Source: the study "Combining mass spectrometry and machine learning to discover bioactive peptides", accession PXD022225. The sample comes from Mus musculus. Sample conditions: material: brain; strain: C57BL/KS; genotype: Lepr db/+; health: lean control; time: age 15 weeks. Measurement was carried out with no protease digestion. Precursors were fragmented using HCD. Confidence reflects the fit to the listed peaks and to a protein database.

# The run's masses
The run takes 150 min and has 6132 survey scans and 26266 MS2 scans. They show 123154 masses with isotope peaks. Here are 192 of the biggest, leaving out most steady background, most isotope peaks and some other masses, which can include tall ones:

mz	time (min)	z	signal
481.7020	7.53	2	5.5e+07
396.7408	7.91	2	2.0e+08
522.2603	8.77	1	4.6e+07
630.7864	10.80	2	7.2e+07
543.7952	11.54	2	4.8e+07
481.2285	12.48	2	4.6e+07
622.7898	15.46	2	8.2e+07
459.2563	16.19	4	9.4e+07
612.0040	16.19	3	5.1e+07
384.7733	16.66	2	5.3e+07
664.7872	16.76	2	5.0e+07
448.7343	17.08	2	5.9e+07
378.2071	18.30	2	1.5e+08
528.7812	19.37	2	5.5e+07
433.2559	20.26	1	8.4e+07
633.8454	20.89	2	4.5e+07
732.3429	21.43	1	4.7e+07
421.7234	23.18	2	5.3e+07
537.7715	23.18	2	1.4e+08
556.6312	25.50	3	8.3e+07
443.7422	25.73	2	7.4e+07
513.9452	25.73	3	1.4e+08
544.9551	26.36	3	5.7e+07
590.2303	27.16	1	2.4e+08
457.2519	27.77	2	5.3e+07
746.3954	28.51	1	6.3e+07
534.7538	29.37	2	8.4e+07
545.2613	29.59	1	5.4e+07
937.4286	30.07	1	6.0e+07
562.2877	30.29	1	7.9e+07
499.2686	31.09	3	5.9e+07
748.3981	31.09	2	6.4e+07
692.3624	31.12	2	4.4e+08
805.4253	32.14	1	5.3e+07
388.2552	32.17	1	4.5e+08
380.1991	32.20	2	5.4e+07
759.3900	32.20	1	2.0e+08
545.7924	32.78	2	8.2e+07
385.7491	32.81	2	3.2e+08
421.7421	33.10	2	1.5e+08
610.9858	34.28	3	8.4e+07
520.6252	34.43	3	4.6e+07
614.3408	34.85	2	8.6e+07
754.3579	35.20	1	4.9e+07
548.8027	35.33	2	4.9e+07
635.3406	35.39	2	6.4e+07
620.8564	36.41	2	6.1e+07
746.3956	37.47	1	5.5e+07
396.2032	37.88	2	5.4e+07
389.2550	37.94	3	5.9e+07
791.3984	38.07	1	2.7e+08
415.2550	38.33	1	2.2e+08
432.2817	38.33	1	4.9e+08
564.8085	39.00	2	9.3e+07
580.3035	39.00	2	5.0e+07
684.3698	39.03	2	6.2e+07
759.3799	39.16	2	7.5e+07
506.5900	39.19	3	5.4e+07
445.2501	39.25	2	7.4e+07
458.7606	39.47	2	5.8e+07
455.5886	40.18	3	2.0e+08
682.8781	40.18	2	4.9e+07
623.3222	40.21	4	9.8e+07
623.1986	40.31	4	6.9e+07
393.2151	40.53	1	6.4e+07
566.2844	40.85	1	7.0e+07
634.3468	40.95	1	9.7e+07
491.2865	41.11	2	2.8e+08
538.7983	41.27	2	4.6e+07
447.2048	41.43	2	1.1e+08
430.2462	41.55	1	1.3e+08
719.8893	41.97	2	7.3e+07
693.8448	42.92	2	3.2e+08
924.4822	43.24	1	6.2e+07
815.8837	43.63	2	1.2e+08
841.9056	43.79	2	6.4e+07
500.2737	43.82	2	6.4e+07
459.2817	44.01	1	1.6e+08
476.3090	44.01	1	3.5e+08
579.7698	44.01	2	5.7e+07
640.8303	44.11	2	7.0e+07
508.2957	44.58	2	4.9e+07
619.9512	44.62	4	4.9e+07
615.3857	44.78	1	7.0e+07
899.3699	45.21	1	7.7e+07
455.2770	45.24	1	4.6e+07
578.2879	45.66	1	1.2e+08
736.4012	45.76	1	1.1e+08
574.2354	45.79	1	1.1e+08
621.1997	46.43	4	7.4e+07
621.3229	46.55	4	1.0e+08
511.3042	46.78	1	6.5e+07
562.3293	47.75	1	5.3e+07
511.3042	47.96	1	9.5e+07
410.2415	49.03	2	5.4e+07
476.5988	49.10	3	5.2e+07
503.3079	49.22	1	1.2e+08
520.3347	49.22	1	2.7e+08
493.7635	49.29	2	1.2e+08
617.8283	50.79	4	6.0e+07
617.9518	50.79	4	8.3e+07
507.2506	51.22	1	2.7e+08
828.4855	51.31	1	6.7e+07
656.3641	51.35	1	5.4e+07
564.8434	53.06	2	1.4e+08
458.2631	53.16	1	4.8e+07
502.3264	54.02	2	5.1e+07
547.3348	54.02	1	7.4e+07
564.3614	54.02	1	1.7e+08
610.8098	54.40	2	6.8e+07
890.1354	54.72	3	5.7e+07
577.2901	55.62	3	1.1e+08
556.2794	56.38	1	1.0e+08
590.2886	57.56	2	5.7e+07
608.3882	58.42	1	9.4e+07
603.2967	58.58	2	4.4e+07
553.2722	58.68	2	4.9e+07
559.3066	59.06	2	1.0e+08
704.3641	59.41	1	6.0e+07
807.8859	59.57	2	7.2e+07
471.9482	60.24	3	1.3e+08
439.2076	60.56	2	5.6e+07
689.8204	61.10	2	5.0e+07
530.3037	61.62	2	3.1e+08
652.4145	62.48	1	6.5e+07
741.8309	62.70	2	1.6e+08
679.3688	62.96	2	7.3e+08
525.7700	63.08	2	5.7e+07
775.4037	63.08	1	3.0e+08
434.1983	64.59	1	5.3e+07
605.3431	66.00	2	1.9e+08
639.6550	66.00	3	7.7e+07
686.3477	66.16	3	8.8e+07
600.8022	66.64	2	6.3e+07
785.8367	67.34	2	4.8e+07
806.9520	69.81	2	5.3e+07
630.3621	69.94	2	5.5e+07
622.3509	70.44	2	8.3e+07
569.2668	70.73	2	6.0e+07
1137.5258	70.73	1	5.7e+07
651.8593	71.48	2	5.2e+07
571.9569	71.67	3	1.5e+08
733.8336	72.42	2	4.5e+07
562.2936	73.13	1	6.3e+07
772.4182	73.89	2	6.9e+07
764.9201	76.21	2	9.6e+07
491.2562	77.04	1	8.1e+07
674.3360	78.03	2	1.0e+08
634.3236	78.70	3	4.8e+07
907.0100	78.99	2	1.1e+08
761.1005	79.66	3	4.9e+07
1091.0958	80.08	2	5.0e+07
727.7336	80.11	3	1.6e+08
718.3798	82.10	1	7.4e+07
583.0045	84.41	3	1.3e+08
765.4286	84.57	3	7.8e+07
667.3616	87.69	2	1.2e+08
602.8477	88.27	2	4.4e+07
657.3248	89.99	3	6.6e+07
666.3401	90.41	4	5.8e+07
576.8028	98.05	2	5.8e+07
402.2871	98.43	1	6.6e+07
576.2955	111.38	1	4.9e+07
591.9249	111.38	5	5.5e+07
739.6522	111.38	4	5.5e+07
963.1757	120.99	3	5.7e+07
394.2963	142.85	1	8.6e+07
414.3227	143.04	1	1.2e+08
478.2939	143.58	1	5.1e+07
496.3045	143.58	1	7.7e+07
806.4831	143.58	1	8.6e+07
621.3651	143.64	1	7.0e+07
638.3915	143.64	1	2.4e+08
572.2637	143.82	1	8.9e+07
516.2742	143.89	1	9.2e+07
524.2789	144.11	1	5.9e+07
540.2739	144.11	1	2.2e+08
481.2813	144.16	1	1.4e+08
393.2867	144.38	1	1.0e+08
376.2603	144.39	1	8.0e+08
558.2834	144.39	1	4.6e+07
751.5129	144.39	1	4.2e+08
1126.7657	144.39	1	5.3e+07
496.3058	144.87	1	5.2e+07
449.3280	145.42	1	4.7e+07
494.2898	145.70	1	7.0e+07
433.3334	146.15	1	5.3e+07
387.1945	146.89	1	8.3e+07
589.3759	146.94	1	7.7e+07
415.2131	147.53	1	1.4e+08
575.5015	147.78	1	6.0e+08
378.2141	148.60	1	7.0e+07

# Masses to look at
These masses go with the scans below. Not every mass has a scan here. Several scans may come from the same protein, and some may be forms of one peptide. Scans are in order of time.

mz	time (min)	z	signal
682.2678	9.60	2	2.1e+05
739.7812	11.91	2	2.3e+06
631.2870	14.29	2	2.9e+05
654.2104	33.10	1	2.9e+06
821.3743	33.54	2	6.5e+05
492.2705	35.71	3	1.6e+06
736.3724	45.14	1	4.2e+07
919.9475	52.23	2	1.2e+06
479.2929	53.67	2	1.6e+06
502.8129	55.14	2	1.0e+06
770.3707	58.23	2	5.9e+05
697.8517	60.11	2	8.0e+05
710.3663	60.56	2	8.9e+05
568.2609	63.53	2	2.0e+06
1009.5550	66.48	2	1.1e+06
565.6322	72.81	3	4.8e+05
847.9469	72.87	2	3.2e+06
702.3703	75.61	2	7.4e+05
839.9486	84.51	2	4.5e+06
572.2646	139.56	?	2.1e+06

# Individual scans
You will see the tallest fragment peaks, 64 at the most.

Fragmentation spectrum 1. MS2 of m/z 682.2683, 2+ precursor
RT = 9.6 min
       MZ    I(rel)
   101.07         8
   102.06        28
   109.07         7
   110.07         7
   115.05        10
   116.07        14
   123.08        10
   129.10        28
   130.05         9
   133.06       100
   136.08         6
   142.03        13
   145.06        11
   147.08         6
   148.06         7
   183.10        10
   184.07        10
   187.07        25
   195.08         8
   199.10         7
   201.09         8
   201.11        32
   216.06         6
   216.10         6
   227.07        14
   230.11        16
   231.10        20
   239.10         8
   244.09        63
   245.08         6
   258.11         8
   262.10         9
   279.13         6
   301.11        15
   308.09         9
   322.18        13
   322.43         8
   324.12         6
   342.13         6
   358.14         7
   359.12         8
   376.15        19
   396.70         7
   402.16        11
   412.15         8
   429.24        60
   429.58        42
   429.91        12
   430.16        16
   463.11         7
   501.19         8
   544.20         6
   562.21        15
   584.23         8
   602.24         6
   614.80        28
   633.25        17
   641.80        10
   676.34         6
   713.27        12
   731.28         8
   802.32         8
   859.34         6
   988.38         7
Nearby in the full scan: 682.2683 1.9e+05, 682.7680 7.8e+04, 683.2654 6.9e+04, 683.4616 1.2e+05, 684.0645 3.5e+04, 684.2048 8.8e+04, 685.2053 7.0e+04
Best candidate: TQGDEAEAGEGGEN (secure)
Matched peaks: imm Q at 101.07; imm E at 102.06; y1-H2O at 115.05; y1 at 133.06; b2 at 230.11; y2-H2O at 244.09; y2-NH3 at 245.08; int. EAG at 258.11; y2 at 262.10; y3-H2O at 301.11; y4-H2O at 358.14; y4-NH3 at 359.12; y4 at 376.15; b4 at 402.16; int. QGDE at 430.16; y6-H2O at 544.20; y6 at 562.21; b6-H2O at 584.23; b6 at 602.24; y7 at 633.25; b7-H2O at 713.27; b7 at 731.28; b8 at 802.32; b9 at 859.34; b10 at 988.38

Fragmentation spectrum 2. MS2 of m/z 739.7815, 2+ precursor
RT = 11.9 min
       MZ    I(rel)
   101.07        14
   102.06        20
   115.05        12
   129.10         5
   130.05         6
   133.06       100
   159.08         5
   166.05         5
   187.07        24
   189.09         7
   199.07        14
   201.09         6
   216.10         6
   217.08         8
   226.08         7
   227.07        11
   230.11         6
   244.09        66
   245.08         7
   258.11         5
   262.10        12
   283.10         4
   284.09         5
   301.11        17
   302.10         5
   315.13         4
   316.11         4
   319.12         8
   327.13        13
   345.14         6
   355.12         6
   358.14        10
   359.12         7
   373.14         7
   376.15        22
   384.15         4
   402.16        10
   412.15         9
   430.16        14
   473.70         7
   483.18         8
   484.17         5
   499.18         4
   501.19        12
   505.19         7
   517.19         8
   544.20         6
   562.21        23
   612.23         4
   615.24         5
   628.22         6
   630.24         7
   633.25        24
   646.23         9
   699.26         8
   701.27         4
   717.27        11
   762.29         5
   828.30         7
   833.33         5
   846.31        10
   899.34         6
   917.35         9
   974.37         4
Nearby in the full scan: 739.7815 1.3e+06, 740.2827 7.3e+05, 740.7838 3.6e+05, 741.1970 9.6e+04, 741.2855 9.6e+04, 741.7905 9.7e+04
Against scan 1, the neutral mass is about 115.03 Da heavier. Shared peaks include scan 1's y1, y2, y4, y6 and y7. Shifted by that mass: scan 1's b2 to 345.14 (b3 here), b4 to 517.19 (b5 here), b6 to 717.27 (b7 here), b7 to 846.31 (b8 here), b8 to 917.35 (b9 here).
Best candidate: DTQGDEAEAGEGGEN (secure)
Matched peaks: imm Q at 101.07; imm E at 102.06; y1-H2O at 115.05; y1 at 133.06; int. GE-CO at 159.08; int. GE at 187.07; a2 at 189.09; b2-H2O at 199.07; int. EA at 201.09; b2 at 217.08; int. TQ at 230.11; y2-H2O at 244.09; y2-NH3 at 245.08; int. EAG at 258.11; y2 at 262.10; y3-H2O at 301.11; y3-NH3 at 302.10; int. AGEG at 315.13; int. DEA at 316.11; y3 at 319.12; b3-H2O at 327.13; b3 at 345.14; y4-H2O at 358.14; y4-NH3 at 359.12; int. GDEA at 373.14; y4 at 376.15; b4-H2O at 384.15; b4 at 402.16; int. QGDE at 430.16; b5-H2O at 499.18; y5 at 505.19; b5 at 517.19; y6-H2O at 544.20; y6 at 562.21; y7-H2O at 615.24; b6-H2O at 628.22; y7 at 633.25; b6 at 646.23; b7-H2O at 699.26; b7 at 717.27; y8 at 762.29; b8-H2O at 828.30; y9 at 833.33; b8 at 846.31; b9-H2O at 899.34; b9 at 917.35; b10 at 974.37

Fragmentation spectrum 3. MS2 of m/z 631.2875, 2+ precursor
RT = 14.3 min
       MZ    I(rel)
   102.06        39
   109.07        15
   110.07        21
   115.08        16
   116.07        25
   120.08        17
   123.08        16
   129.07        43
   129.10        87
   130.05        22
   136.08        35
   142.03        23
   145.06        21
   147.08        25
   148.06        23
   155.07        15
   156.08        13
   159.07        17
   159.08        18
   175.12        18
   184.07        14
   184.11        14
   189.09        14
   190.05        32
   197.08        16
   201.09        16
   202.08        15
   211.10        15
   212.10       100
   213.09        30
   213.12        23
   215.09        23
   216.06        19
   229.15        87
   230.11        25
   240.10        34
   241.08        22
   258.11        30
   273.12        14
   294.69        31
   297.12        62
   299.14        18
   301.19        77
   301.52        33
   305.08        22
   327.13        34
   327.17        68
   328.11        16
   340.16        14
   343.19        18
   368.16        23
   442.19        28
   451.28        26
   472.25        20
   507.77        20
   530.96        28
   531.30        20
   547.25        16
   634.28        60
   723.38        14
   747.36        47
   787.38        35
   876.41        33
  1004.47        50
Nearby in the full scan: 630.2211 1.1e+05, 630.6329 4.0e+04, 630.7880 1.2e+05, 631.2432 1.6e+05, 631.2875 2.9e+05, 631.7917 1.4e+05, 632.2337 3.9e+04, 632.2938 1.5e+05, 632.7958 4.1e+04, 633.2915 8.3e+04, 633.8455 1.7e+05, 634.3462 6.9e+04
Best candidate: EQGAELSNEER (secure)
Matched peaks: a1 at 102.06; y1 at 175.12; a2 at 230.11; b2-H2O at 240.10; b2-NH3 at 241.08; b2 at 258.11; b3-H2O at 297.12; b4-H2O at 368.16; y4 at 547.25; y5 at 634.28; y6 at 747.36; y7 at 876.41; y9 at 1004.47

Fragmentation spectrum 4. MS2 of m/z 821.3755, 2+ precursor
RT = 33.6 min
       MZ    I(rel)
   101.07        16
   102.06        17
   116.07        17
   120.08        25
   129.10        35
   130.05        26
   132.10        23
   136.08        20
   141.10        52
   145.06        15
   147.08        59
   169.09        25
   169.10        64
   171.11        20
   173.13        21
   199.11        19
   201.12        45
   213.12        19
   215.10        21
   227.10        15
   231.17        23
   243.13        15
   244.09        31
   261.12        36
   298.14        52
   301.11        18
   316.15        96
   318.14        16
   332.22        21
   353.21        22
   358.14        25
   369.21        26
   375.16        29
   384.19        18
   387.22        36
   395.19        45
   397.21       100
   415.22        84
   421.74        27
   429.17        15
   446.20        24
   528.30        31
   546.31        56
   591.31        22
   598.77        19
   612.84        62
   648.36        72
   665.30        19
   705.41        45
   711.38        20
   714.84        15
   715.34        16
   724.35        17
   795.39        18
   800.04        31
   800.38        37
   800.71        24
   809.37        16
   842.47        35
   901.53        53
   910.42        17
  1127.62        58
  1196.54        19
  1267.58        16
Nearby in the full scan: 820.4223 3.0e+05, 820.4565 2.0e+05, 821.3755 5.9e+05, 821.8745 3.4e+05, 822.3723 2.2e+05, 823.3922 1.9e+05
Best candidate: TPPGEELADSQAAGGNQ (secure)
Matched peaks: imm Q at 101.07; imm E at 102.06; y1-NH3 at 130.05; y1 at 147.08; a2 at 171.11; b2 at 199.11; y2-NH3 at 244.09; y2 at 261.12; y3-NH3 at 301.11; y3 at 318.14; y4-NH3 at 358.14; y4 at 375.16; y5-NH3 at 429.17; y5 at 446.20; b7 at 724.35; b8 at 795.39; b9 at 910.42; b12 at 1196.54; b13 at 1267.58

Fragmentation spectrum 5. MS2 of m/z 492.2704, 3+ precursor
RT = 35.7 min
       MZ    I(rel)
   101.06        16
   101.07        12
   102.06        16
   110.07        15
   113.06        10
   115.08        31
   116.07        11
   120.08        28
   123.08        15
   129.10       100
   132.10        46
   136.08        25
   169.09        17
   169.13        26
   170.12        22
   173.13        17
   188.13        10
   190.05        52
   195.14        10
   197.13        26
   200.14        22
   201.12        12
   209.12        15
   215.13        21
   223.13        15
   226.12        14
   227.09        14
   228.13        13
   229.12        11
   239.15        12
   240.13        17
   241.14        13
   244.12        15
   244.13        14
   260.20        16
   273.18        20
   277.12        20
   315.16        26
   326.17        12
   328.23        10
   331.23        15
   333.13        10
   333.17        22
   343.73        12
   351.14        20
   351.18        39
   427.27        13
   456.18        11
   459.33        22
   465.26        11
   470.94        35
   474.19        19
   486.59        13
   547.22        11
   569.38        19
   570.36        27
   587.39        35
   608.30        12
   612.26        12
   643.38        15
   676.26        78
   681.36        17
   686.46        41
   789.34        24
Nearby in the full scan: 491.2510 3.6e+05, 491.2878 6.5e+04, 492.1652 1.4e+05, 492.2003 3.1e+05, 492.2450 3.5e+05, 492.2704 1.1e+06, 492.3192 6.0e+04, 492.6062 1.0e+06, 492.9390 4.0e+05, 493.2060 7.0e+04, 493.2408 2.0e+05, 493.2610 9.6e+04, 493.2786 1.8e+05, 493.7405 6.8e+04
Best candidate: (+42.01)-M(+15.99)DKNELVQKAKL (secure)
Matched peaks: imm Q at 101.07; imm E at 102.06; y1 at 132.10; b1 at 190.05; y2 at 260.20; int. KAK at 328.23; y3 at 331.23; y6 2+ at 343.73; int. VQKA at 427.27; y4 at 459.33; precursor-CH4SO 3+ at 470.94; precursor-NH3 3+ at 486.59; b4 at 547.22; y5-NH3 at 570.36; y5 at 587.39; b10 2+ at 608.30; b5-CH4SO at 612.26; y11 2+ at 643.38; b5 at 676.26; y6 at 686.46; b6 at 789.34

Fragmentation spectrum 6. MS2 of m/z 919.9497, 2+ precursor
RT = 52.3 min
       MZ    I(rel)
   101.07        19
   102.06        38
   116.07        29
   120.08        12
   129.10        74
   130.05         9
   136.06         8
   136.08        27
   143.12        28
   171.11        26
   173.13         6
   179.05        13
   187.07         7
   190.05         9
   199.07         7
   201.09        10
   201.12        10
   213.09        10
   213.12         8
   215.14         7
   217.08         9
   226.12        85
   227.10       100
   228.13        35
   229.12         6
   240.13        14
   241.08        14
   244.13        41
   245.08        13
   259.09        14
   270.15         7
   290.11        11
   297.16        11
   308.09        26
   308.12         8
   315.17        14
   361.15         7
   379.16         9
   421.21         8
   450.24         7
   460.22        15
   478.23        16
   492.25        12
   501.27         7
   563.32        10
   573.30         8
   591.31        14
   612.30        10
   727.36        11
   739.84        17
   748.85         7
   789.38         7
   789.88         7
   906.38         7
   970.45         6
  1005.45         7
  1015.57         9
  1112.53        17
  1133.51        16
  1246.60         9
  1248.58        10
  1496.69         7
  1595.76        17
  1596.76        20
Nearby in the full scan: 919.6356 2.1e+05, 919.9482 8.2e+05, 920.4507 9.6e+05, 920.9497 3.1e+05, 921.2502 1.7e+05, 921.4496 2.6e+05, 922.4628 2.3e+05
Best candidate: AVGSYIYDKDPEGTVQP (secure)
Matched peaks: imm Q at 101.07; imm E at 102.06; y1 at 116.07; imm Y at 136.08; a2 at 143.12; b2 at 171.11; int. TV-CO at 173.13; int. EG at 187.07; int. TV at 201.12; int. DP at 213.09; y2-H2O at 226.12; y2-NH3 at 227.10; b3 at 228.13; y2 at 244.13; int. GSY-H2O at 290.11; b4-H2O at 297.16; int. GSY at 308.12; b4 at 315.17; int. GSYI at 421.21; a5 at 450.24; b5-H2O at 460.22; b5 at 478.23; y5 at 501.27; a6 at 563.32; b6-H2O at 573.30; b6 at 591.31; y6-H2O at 612.30; y7 at 727.36; b14-H2O 2+ at 739.84; b14 2+ at 748.85; b15-H2O 2+ at 789.38; b15-H2O 2+ 13C at 789.88; b10 at 1112.53; y11 at 1248.58; b14 at 1496.69; b15 at 1595.76; b15 13C at 1596.76

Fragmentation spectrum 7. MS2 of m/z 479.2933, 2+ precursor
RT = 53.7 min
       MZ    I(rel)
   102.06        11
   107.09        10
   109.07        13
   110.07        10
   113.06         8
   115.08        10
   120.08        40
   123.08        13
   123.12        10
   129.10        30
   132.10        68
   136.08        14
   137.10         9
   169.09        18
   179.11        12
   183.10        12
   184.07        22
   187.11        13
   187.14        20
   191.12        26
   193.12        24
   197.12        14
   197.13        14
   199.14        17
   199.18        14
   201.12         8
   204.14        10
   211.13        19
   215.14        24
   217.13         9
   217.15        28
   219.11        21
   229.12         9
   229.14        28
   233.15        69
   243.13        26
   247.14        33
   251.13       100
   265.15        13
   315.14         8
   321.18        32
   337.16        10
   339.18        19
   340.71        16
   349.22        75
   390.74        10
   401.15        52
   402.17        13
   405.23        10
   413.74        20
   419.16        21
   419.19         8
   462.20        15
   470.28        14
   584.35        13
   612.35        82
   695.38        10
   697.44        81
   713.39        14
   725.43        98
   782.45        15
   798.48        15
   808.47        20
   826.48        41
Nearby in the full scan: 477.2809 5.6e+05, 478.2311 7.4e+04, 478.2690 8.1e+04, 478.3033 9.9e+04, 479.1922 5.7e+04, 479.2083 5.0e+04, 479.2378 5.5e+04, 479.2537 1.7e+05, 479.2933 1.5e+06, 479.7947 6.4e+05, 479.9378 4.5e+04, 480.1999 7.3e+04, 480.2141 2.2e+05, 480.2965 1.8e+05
Best candidate: LLRDNLTL (probable)
Matched peaks: y1 at 132.10; a2 at 199.18; y2-H2O at 215.14; y2 at 233.15; b7-NH3 2+ at 405.23; b7 2+ at 413.74; precursor-H2O 2+ at 470.28; a5 at 584.35; b5 at 612.35; a6 at 697.44; y6-H2O at 713.39; b6 at 725.43; a7 at 798.48; b7-H2O at 808.47; b7 at 826.48

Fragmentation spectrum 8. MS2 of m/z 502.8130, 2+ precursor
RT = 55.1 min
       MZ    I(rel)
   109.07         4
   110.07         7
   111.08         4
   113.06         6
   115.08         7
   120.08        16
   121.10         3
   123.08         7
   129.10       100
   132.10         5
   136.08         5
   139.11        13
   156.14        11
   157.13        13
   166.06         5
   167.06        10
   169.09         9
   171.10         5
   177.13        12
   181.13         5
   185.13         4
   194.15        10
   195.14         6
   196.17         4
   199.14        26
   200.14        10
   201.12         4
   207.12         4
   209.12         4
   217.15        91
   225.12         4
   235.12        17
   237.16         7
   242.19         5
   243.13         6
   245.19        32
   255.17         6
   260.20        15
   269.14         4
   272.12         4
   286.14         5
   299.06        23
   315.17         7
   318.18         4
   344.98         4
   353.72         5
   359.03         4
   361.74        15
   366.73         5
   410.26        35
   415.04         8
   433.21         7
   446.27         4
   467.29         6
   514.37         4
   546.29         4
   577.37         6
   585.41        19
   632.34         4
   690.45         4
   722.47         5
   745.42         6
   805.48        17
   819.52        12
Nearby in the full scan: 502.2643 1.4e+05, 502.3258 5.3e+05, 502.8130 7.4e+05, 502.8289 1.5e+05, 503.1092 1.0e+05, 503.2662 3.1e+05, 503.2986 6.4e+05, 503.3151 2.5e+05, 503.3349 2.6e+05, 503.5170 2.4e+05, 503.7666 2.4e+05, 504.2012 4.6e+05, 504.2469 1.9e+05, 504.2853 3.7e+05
Best candidate: AKDIGFIKL (probable)
Matched peaks: imm F at 120.08; y1 at 132.10; b2 at 200.14; y2-H2O at 242.19; y2 at 260.20; b3 at 315.17; y8 2+ at 467.29; y5 at 577.37; b6 at 632.34; y6 at 690.45; b7 at 745.42; y7 at 805.48

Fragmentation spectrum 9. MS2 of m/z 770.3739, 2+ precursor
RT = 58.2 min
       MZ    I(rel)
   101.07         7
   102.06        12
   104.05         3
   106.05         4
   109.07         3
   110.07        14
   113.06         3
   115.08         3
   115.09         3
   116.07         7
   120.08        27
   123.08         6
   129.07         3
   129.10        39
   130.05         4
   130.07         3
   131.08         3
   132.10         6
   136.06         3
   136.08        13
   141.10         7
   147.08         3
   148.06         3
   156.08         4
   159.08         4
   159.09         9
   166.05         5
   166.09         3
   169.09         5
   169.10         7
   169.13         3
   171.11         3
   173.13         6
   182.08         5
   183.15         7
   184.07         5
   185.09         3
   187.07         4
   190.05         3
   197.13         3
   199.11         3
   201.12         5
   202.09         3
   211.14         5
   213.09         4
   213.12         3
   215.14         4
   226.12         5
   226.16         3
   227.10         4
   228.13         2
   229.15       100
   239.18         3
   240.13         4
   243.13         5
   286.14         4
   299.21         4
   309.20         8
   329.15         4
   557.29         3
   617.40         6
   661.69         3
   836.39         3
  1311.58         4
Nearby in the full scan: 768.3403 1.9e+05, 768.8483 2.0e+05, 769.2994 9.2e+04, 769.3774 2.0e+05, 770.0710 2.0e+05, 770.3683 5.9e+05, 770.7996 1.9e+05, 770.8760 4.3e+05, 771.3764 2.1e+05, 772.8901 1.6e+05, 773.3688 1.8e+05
Best candidate: unidentified

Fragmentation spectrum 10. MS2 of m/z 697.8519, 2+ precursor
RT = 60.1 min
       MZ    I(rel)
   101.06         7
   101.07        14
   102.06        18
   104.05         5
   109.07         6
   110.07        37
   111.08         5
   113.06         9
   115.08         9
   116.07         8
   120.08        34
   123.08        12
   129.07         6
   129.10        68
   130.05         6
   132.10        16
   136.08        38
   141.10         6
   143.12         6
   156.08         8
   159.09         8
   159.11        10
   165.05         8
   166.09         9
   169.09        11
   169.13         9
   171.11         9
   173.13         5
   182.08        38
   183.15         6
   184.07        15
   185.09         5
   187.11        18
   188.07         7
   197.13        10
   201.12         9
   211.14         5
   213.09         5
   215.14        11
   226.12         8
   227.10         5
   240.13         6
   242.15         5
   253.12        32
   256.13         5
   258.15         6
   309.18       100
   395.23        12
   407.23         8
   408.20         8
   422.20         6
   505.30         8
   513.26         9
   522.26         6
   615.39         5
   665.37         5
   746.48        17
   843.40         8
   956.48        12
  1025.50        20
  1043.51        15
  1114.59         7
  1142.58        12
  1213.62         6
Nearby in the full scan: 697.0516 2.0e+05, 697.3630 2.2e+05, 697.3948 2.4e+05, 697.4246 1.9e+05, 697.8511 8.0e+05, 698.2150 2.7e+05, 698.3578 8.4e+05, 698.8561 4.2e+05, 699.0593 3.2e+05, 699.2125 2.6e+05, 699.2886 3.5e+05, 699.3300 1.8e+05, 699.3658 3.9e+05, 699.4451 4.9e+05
Best candidate: SNEERNLLSVAY (probable)
Matched peaks: imm E at 102.06; imm Y at 136.08; y1 at 182.08; b2-H2O at 184.07; int. SVA-H2O at 240.13; y2 at 253.12; int. SVA at 258.15; b7 2+ at 422.20; b9-H2O 2+ at 513.26; b9 2+ at 522.26; b7 at 843.40; b8 at 956.48; b9-H2O at 1025.50; b9 at 1043.51; a10 at 1114.59; b10 at 1142.58; b11 at 1213.62

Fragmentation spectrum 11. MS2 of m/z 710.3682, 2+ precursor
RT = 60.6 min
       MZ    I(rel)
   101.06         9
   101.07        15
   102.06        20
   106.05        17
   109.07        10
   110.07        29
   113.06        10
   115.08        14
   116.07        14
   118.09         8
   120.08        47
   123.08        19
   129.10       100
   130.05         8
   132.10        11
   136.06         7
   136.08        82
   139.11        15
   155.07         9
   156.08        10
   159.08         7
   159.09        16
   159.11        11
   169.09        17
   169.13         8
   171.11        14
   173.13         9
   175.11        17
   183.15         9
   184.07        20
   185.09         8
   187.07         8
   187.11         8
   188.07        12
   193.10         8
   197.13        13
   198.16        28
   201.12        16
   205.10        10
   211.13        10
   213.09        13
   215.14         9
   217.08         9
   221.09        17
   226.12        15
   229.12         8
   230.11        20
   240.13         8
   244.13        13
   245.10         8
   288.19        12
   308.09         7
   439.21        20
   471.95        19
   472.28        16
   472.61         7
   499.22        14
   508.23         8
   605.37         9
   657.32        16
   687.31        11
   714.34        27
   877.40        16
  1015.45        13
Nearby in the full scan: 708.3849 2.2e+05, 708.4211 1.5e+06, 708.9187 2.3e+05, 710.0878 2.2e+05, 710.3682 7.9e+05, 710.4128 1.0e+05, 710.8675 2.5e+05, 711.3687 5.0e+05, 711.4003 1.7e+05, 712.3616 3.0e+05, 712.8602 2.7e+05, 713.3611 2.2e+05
Best candidate: TQNPM(+15.99)VTGTSVLGV (probable)
Matched peaks: imm Q at 101.07; y1 at 118.09; y2 at 175.11; b2-NH3 at 213.09; b2 at 230.11; y3 at 288.19; b6 at 687.31; b10-H2O at 1015.45

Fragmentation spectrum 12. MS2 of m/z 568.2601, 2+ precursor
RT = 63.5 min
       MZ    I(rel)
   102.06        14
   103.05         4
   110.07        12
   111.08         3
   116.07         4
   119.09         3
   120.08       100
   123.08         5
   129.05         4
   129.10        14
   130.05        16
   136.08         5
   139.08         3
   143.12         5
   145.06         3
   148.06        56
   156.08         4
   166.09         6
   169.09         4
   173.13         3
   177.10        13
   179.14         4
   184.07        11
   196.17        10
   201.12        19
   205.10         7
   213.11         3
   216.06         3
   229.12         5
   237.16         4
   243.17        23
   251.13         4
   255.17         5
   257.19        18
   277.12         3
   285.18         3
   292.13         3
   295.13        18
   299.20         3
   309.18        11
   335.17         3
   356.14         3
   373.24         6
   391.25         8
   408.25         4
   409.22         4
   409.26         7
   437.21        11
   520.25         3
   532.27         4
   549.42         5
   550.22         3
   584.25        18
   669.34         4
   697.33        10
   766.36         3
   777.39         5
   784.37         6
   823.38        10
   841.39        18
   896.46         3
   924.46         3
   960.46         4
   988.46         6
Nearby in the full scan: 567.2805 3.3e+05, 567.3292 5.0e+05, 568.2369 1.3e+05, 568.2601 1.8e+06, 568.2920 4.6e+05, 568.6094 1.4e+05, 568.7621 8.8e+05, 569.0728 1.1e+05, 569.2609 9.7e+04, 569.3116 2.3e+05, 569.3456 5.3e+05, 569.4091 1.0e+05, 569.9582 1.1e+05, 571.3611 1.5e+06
Best candidate: DIAHM(+15.99)ISGFE (secure)
Matched peaks: imm E at 102.06; imm H at 110.07; imm F at 120.08; y1-H2O at 130.05; int. SG at 145.06; y1 at 148.06; int. GF-CO at 177.10; a2 at 201.12; int. GF at 205.10; b2 at 229.12; y2-H2O at 277.12; int. SGF at 292.13; y2 at 295.13; int. AHM(+15.99) at 356.14; a4 at 409.22; b4 at 437.21; b5-CH4SO at 520.25; b5 at 584.25; a6 at 669.34; b6 at 697.33; b7-H2O at 766.36; b8-CH4SO at 777.39; b7 at 784.37; b8-H2O at 823.38; b8 at 841.39; b9-CH4SO at 924.46; a9 at 960.46; b9 at 988.46

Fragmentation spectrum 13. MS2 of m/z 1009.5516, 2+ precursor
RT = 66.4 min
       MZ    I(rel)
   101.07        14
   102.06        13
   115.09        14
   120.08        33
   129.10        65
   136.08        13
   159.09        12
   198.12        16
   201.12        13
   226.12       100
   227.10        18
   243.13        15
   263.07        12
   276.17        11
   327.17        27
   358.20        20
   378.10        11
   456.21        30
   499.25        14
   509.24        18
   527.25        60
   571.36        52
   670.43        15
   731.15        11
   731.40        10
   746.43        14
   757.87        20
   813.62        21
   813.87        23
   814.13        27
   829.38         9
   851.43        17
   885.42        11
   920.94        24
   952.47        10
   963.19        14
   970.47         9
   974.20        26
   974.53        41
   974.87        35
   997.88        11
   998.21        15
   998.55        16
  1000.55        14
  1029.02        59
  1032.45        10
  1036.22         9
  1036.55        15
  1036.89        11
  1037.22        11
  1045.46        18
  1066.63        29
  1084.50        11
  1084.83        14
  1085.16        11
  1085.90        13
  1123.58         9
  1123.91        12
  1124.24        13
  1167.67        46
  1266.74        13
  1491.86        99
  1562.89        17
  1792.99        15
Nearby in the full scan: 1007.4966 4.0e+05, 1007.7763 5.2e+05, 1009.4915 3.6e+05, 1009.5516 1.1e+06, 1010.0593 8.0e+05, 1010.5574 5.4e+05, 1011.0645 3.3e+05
Best candidate: PQTEAPQVTGPIEVPVVRT (secure)
Matched peaks: imm Q at 101.07; y1-H2O at 102.06; a2 at 198.12; int. VT at 201.12; b2 at 226.12; int. IE at 243.13; y2 at 276.17; b3 at 327.17; b4 at 456.21; a5 at 499.25; b5-H2O at 509.24; b5 at 527.25; y5 at 571.36; y6 at 670.43; y14 2+ at 746.43; b8 at 851.43; b9 at 952.47; precursor-H2O 2+ at 1000.55; y10 at 1066.63; y11 at 1167.67; y12 at 1266.74; y14 at 1491.86; y15 at 1562.89; y17 at 1792.99

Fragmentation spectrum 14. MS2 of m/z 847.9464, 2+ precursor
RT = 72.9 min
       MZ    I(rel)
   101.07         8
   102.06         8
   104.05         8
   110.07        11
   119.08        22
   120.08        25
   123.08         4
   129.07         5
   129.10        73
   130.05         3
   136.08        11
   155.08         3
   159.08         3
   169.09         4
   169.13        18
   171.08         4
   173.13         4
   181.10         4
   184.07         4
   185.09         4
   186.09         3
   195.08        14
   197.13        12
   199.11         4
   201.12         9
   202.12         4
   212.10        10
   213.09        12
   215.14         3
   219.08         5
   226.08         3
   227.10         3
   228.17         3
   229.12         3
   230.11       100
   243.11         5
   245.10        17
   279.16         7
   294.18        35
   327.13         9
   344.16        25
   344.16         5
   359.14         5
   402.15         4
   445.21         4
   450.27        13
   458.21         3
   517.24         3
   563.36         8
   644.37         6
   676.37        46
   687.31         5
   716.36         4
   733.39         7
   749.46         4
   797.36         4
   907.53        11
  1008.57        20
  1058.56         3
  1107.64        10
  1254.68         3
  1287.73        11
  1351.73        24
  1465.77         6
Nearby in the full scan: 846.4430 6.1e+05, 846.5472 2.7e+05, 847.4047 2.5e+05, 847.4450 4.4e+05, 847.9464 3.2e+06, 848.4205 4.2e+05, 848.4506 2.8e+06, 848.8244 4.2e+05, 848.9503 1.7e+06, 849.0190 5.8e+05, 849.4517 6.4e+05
Relative to scan 11, this peptide measures about 275.16 Da heavier. Recurring here: that scan's b2 and b6. Shifted by that mass: that scan's y2 to 450.27 (y4 here), y3 to 563.36 (y5 here).
Best candidate: TQNPM(+15.99)VTGTSVLGVKF (secure)
Matched peaks: imm Q at 101.07; imm M at 104.05; imm F at 120.08; int. TG at 159.08; int. VT-CO at 173.13; int. VT at 201.12; a2 at 202.12; b2-H2O at 212.10; b2-NH3 at 213.09; int. VK at 228.17; b2 at 230.11; int. QN at 243.11; int. PM(+15.99) at 245.10; y2 at 294.18; b3-NH3 at 327.13; b3 at 344.16; int. PM(+15.99)V at 344.16; int. NPM(+15.99) at 359.14; int. PM(+15.99)VT at 445.21; y4 at 450.27; int. NPM(+15.99)V at 458.21; y5 at 563.36; y13-CH4SO 2+ at 644.37; y13 2+ at 676.37; b6 at 687.31; y14 2+ at 733.39; y7 at 749.46; y9 at 907.53; y10 at 1008.57; y11 at 1107.64; y12 at 1254.68; y13-CH4SO at 1287.73; y13 at 1351.73; y14 at 1465.77

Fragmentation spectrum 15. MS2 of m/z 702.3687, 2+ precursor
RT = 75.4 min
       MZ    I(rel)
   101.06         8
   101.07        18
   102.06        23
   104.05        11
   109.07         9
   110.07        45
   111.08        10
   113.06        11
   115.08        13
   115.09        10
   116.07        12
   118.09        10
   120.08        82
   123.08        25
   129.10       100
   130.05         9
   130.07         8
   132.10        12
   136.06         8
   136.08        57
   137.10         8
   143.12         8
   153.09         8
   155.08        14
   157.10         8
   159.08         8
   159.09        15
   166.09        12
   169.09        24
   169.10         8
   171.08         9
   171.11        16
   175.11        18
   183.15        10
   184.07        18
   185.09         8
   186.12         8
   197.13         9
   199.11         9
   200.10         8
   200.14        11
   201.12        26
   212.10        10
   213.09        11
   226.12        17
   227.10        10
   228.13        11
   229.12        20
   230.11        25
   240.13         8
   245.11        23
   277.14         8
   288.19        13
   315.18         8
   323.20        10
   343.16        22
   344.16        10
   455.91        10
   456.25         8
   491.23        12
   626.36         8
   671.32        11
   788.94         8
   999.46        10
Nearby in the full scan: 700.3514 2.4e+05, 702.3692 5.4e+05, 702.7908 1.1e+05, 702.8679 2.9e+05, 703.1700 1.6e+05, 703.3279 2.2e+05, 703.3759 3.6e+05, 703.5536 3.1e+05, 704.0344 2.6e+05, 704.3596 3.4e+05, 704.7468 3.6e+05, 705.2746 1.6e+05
Relative to scan 11, the neutral mass is about 16.00 Da lighter. The peaks in common include that scan's b2, y1, y2 and y3. Shifted by that mass: that scan's b6 to 671.32.
Best candidate: TQNPMVTGTSVLGV (probable)
Matched peaks: imm Q at 101.07; imm M at 104.05; y1 at 118.09; y2-H2O at 157.10; y2 at 175.11; b2-H2O at 212.10; b2-NH3 at 213.09; b2 at 230.11; y3 at 288.19; b3 at 344.16; b6 at 671.32; b10-H2O at 999.46

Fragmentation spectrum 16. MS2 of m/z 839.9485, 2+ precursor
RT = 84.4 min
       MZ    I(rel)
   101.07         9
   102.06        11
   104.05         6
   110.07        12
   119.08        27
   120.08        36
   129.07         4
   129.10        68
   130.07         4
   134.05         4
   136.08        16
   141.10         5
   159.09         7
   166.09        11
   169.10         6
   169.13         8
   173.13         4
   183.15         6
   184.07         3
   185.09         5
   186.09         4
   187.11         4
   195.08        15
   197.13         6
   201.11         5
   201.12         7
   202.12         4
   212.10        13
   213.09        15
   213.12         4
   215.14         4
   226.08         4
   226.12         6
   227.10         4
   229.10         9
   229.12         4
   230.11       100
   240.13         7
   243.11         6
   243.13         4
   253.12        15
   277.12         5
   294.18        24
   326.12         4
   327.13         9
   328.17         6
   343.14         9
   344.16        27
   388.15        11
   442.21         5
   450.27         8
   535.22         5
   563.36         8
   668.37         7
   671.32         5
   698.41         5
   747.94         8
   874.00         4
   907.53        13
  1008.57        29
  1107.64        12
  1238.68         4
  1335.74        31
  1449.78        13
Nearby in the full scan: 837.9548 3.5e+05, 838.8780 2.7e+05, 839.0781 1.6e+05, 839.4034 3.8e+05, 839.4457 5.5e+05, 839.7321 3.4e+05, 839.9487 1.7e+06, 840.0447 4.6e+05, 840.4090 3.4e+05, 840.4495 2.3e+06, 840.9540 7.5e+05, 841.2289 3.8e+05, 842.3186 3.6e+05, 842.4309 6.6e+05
Compared with scan 14, this peptide measures about 16.00 Da lighter. Recurring here: scan 14's b2, b3, y2, y4, y5, y9, y10 and y11. Moved by the same mass, divided by the ion's charge: that scan's b6 to 671.32, y12 to 1238.68, y13 to 1335.74, y13 2+ to 668.37, y14 to 1449.78.
Best candidate: TQNPMVTGTSVLGVKF (secure)
Matched peaks: imm Q at 101.07; imm M at 104.05; imm F at 120.08; y1 at 166.09; int. SV-H2O at 169.10; int. VT-CO at 173.13; int. SV at 187.11; int. PM-CO at 201.11; int. VT at 201.12; a2 at 202.12; b2-H2O at 212.10; b2-NH3 at 213.09; int. PM at 229.10; b2 at 230.11; int. QN at 243.11; y2 at 294.18; b3-NH3 at 327.13; int. PMV at 328.17; int. NPM at 343.14; b3 at 344.16; int. NPMV at 442.21; y4 at 450.27; y5 at 563.36; y13 2+ at 668.37; b6 at 671.32; y9 at 907.53; y10 at 1008.57; y11 at 1107.64; y12 at 1238.68; y13 at 1335.74; y14 at 1449.78

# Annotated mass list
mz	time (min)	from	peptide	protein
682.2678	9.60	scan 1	TQGDEAEAGEGGEN	Ywhaz
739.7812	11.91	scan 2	DTQGDEAEAGEGGEN	Ywhaz
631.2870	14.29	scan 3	EQGAELSNEER	Ywhaz (or a close relative)
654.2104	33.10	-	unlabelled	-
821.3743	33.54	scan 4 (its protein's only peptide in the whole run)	TPPGEELADSQAAGGNQ	Nppc (rests on one peptide)
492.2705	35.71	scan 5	(+42.01)-M(+15.99)DKNELVQKAKL	Ywhaz
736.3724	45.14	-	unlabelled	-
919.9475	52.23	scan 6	AVGSYIYDKDPEGTVQP	Crip2
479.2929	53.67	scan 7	LLRDNLTL	Ywhaz (or a close relative)
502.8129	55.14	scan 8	AKDIGFIKL	Rps29
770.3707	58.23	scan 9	unlabelled	-
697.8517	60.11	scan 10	SNEERNLLSVAY	Ywhaz (or a close relative)
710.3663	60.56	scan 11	TQNPM(+15.99)VTGTSVLGV	Psmb4
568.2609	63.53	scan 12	DIAHM(+15.99)ISGFE	Psmb4
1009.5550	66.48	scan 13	PQTEAPQVTGPIEVPVVRT	Crip2
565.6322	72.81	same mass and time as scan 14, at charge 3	TQNPM(+15.99)VTGTSVLGVKF	Psmb4
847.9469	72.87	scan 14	TQNPM(+15.99)VTGTSVLGVKF	Psmb4
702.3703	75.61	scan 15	TQNPMVTGTSVLGV	Psmb4
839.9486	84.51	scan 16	TQNPMVTGTSVLGVKF	Psmb4
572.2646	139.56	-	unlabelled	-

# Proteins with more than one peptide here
- Scans 1, 2, 3, 5, 7 and 10: 6 peptides of 14-3-3 protein zeta/delta (Ywhaz, P63101). These scans cover residues 1-12, 31-48, 220-227 and 231-245 of its 245 residues. 3 of the peptides could also come from a close relative.
- Scans 6 and 13: 2 peptides of Cysteine-rich protein 2 (Crip2, Q9DCT8). These scans cover residues 80-98 and 192-208 of its 208 residues.
- Scans 11, 12, 14, 15 and 16: 3 peptides of Proteasome subunit beta type-4 (Psmb4, P99026). These scans cover residues 46-61 and 255-264 of its 264 residues.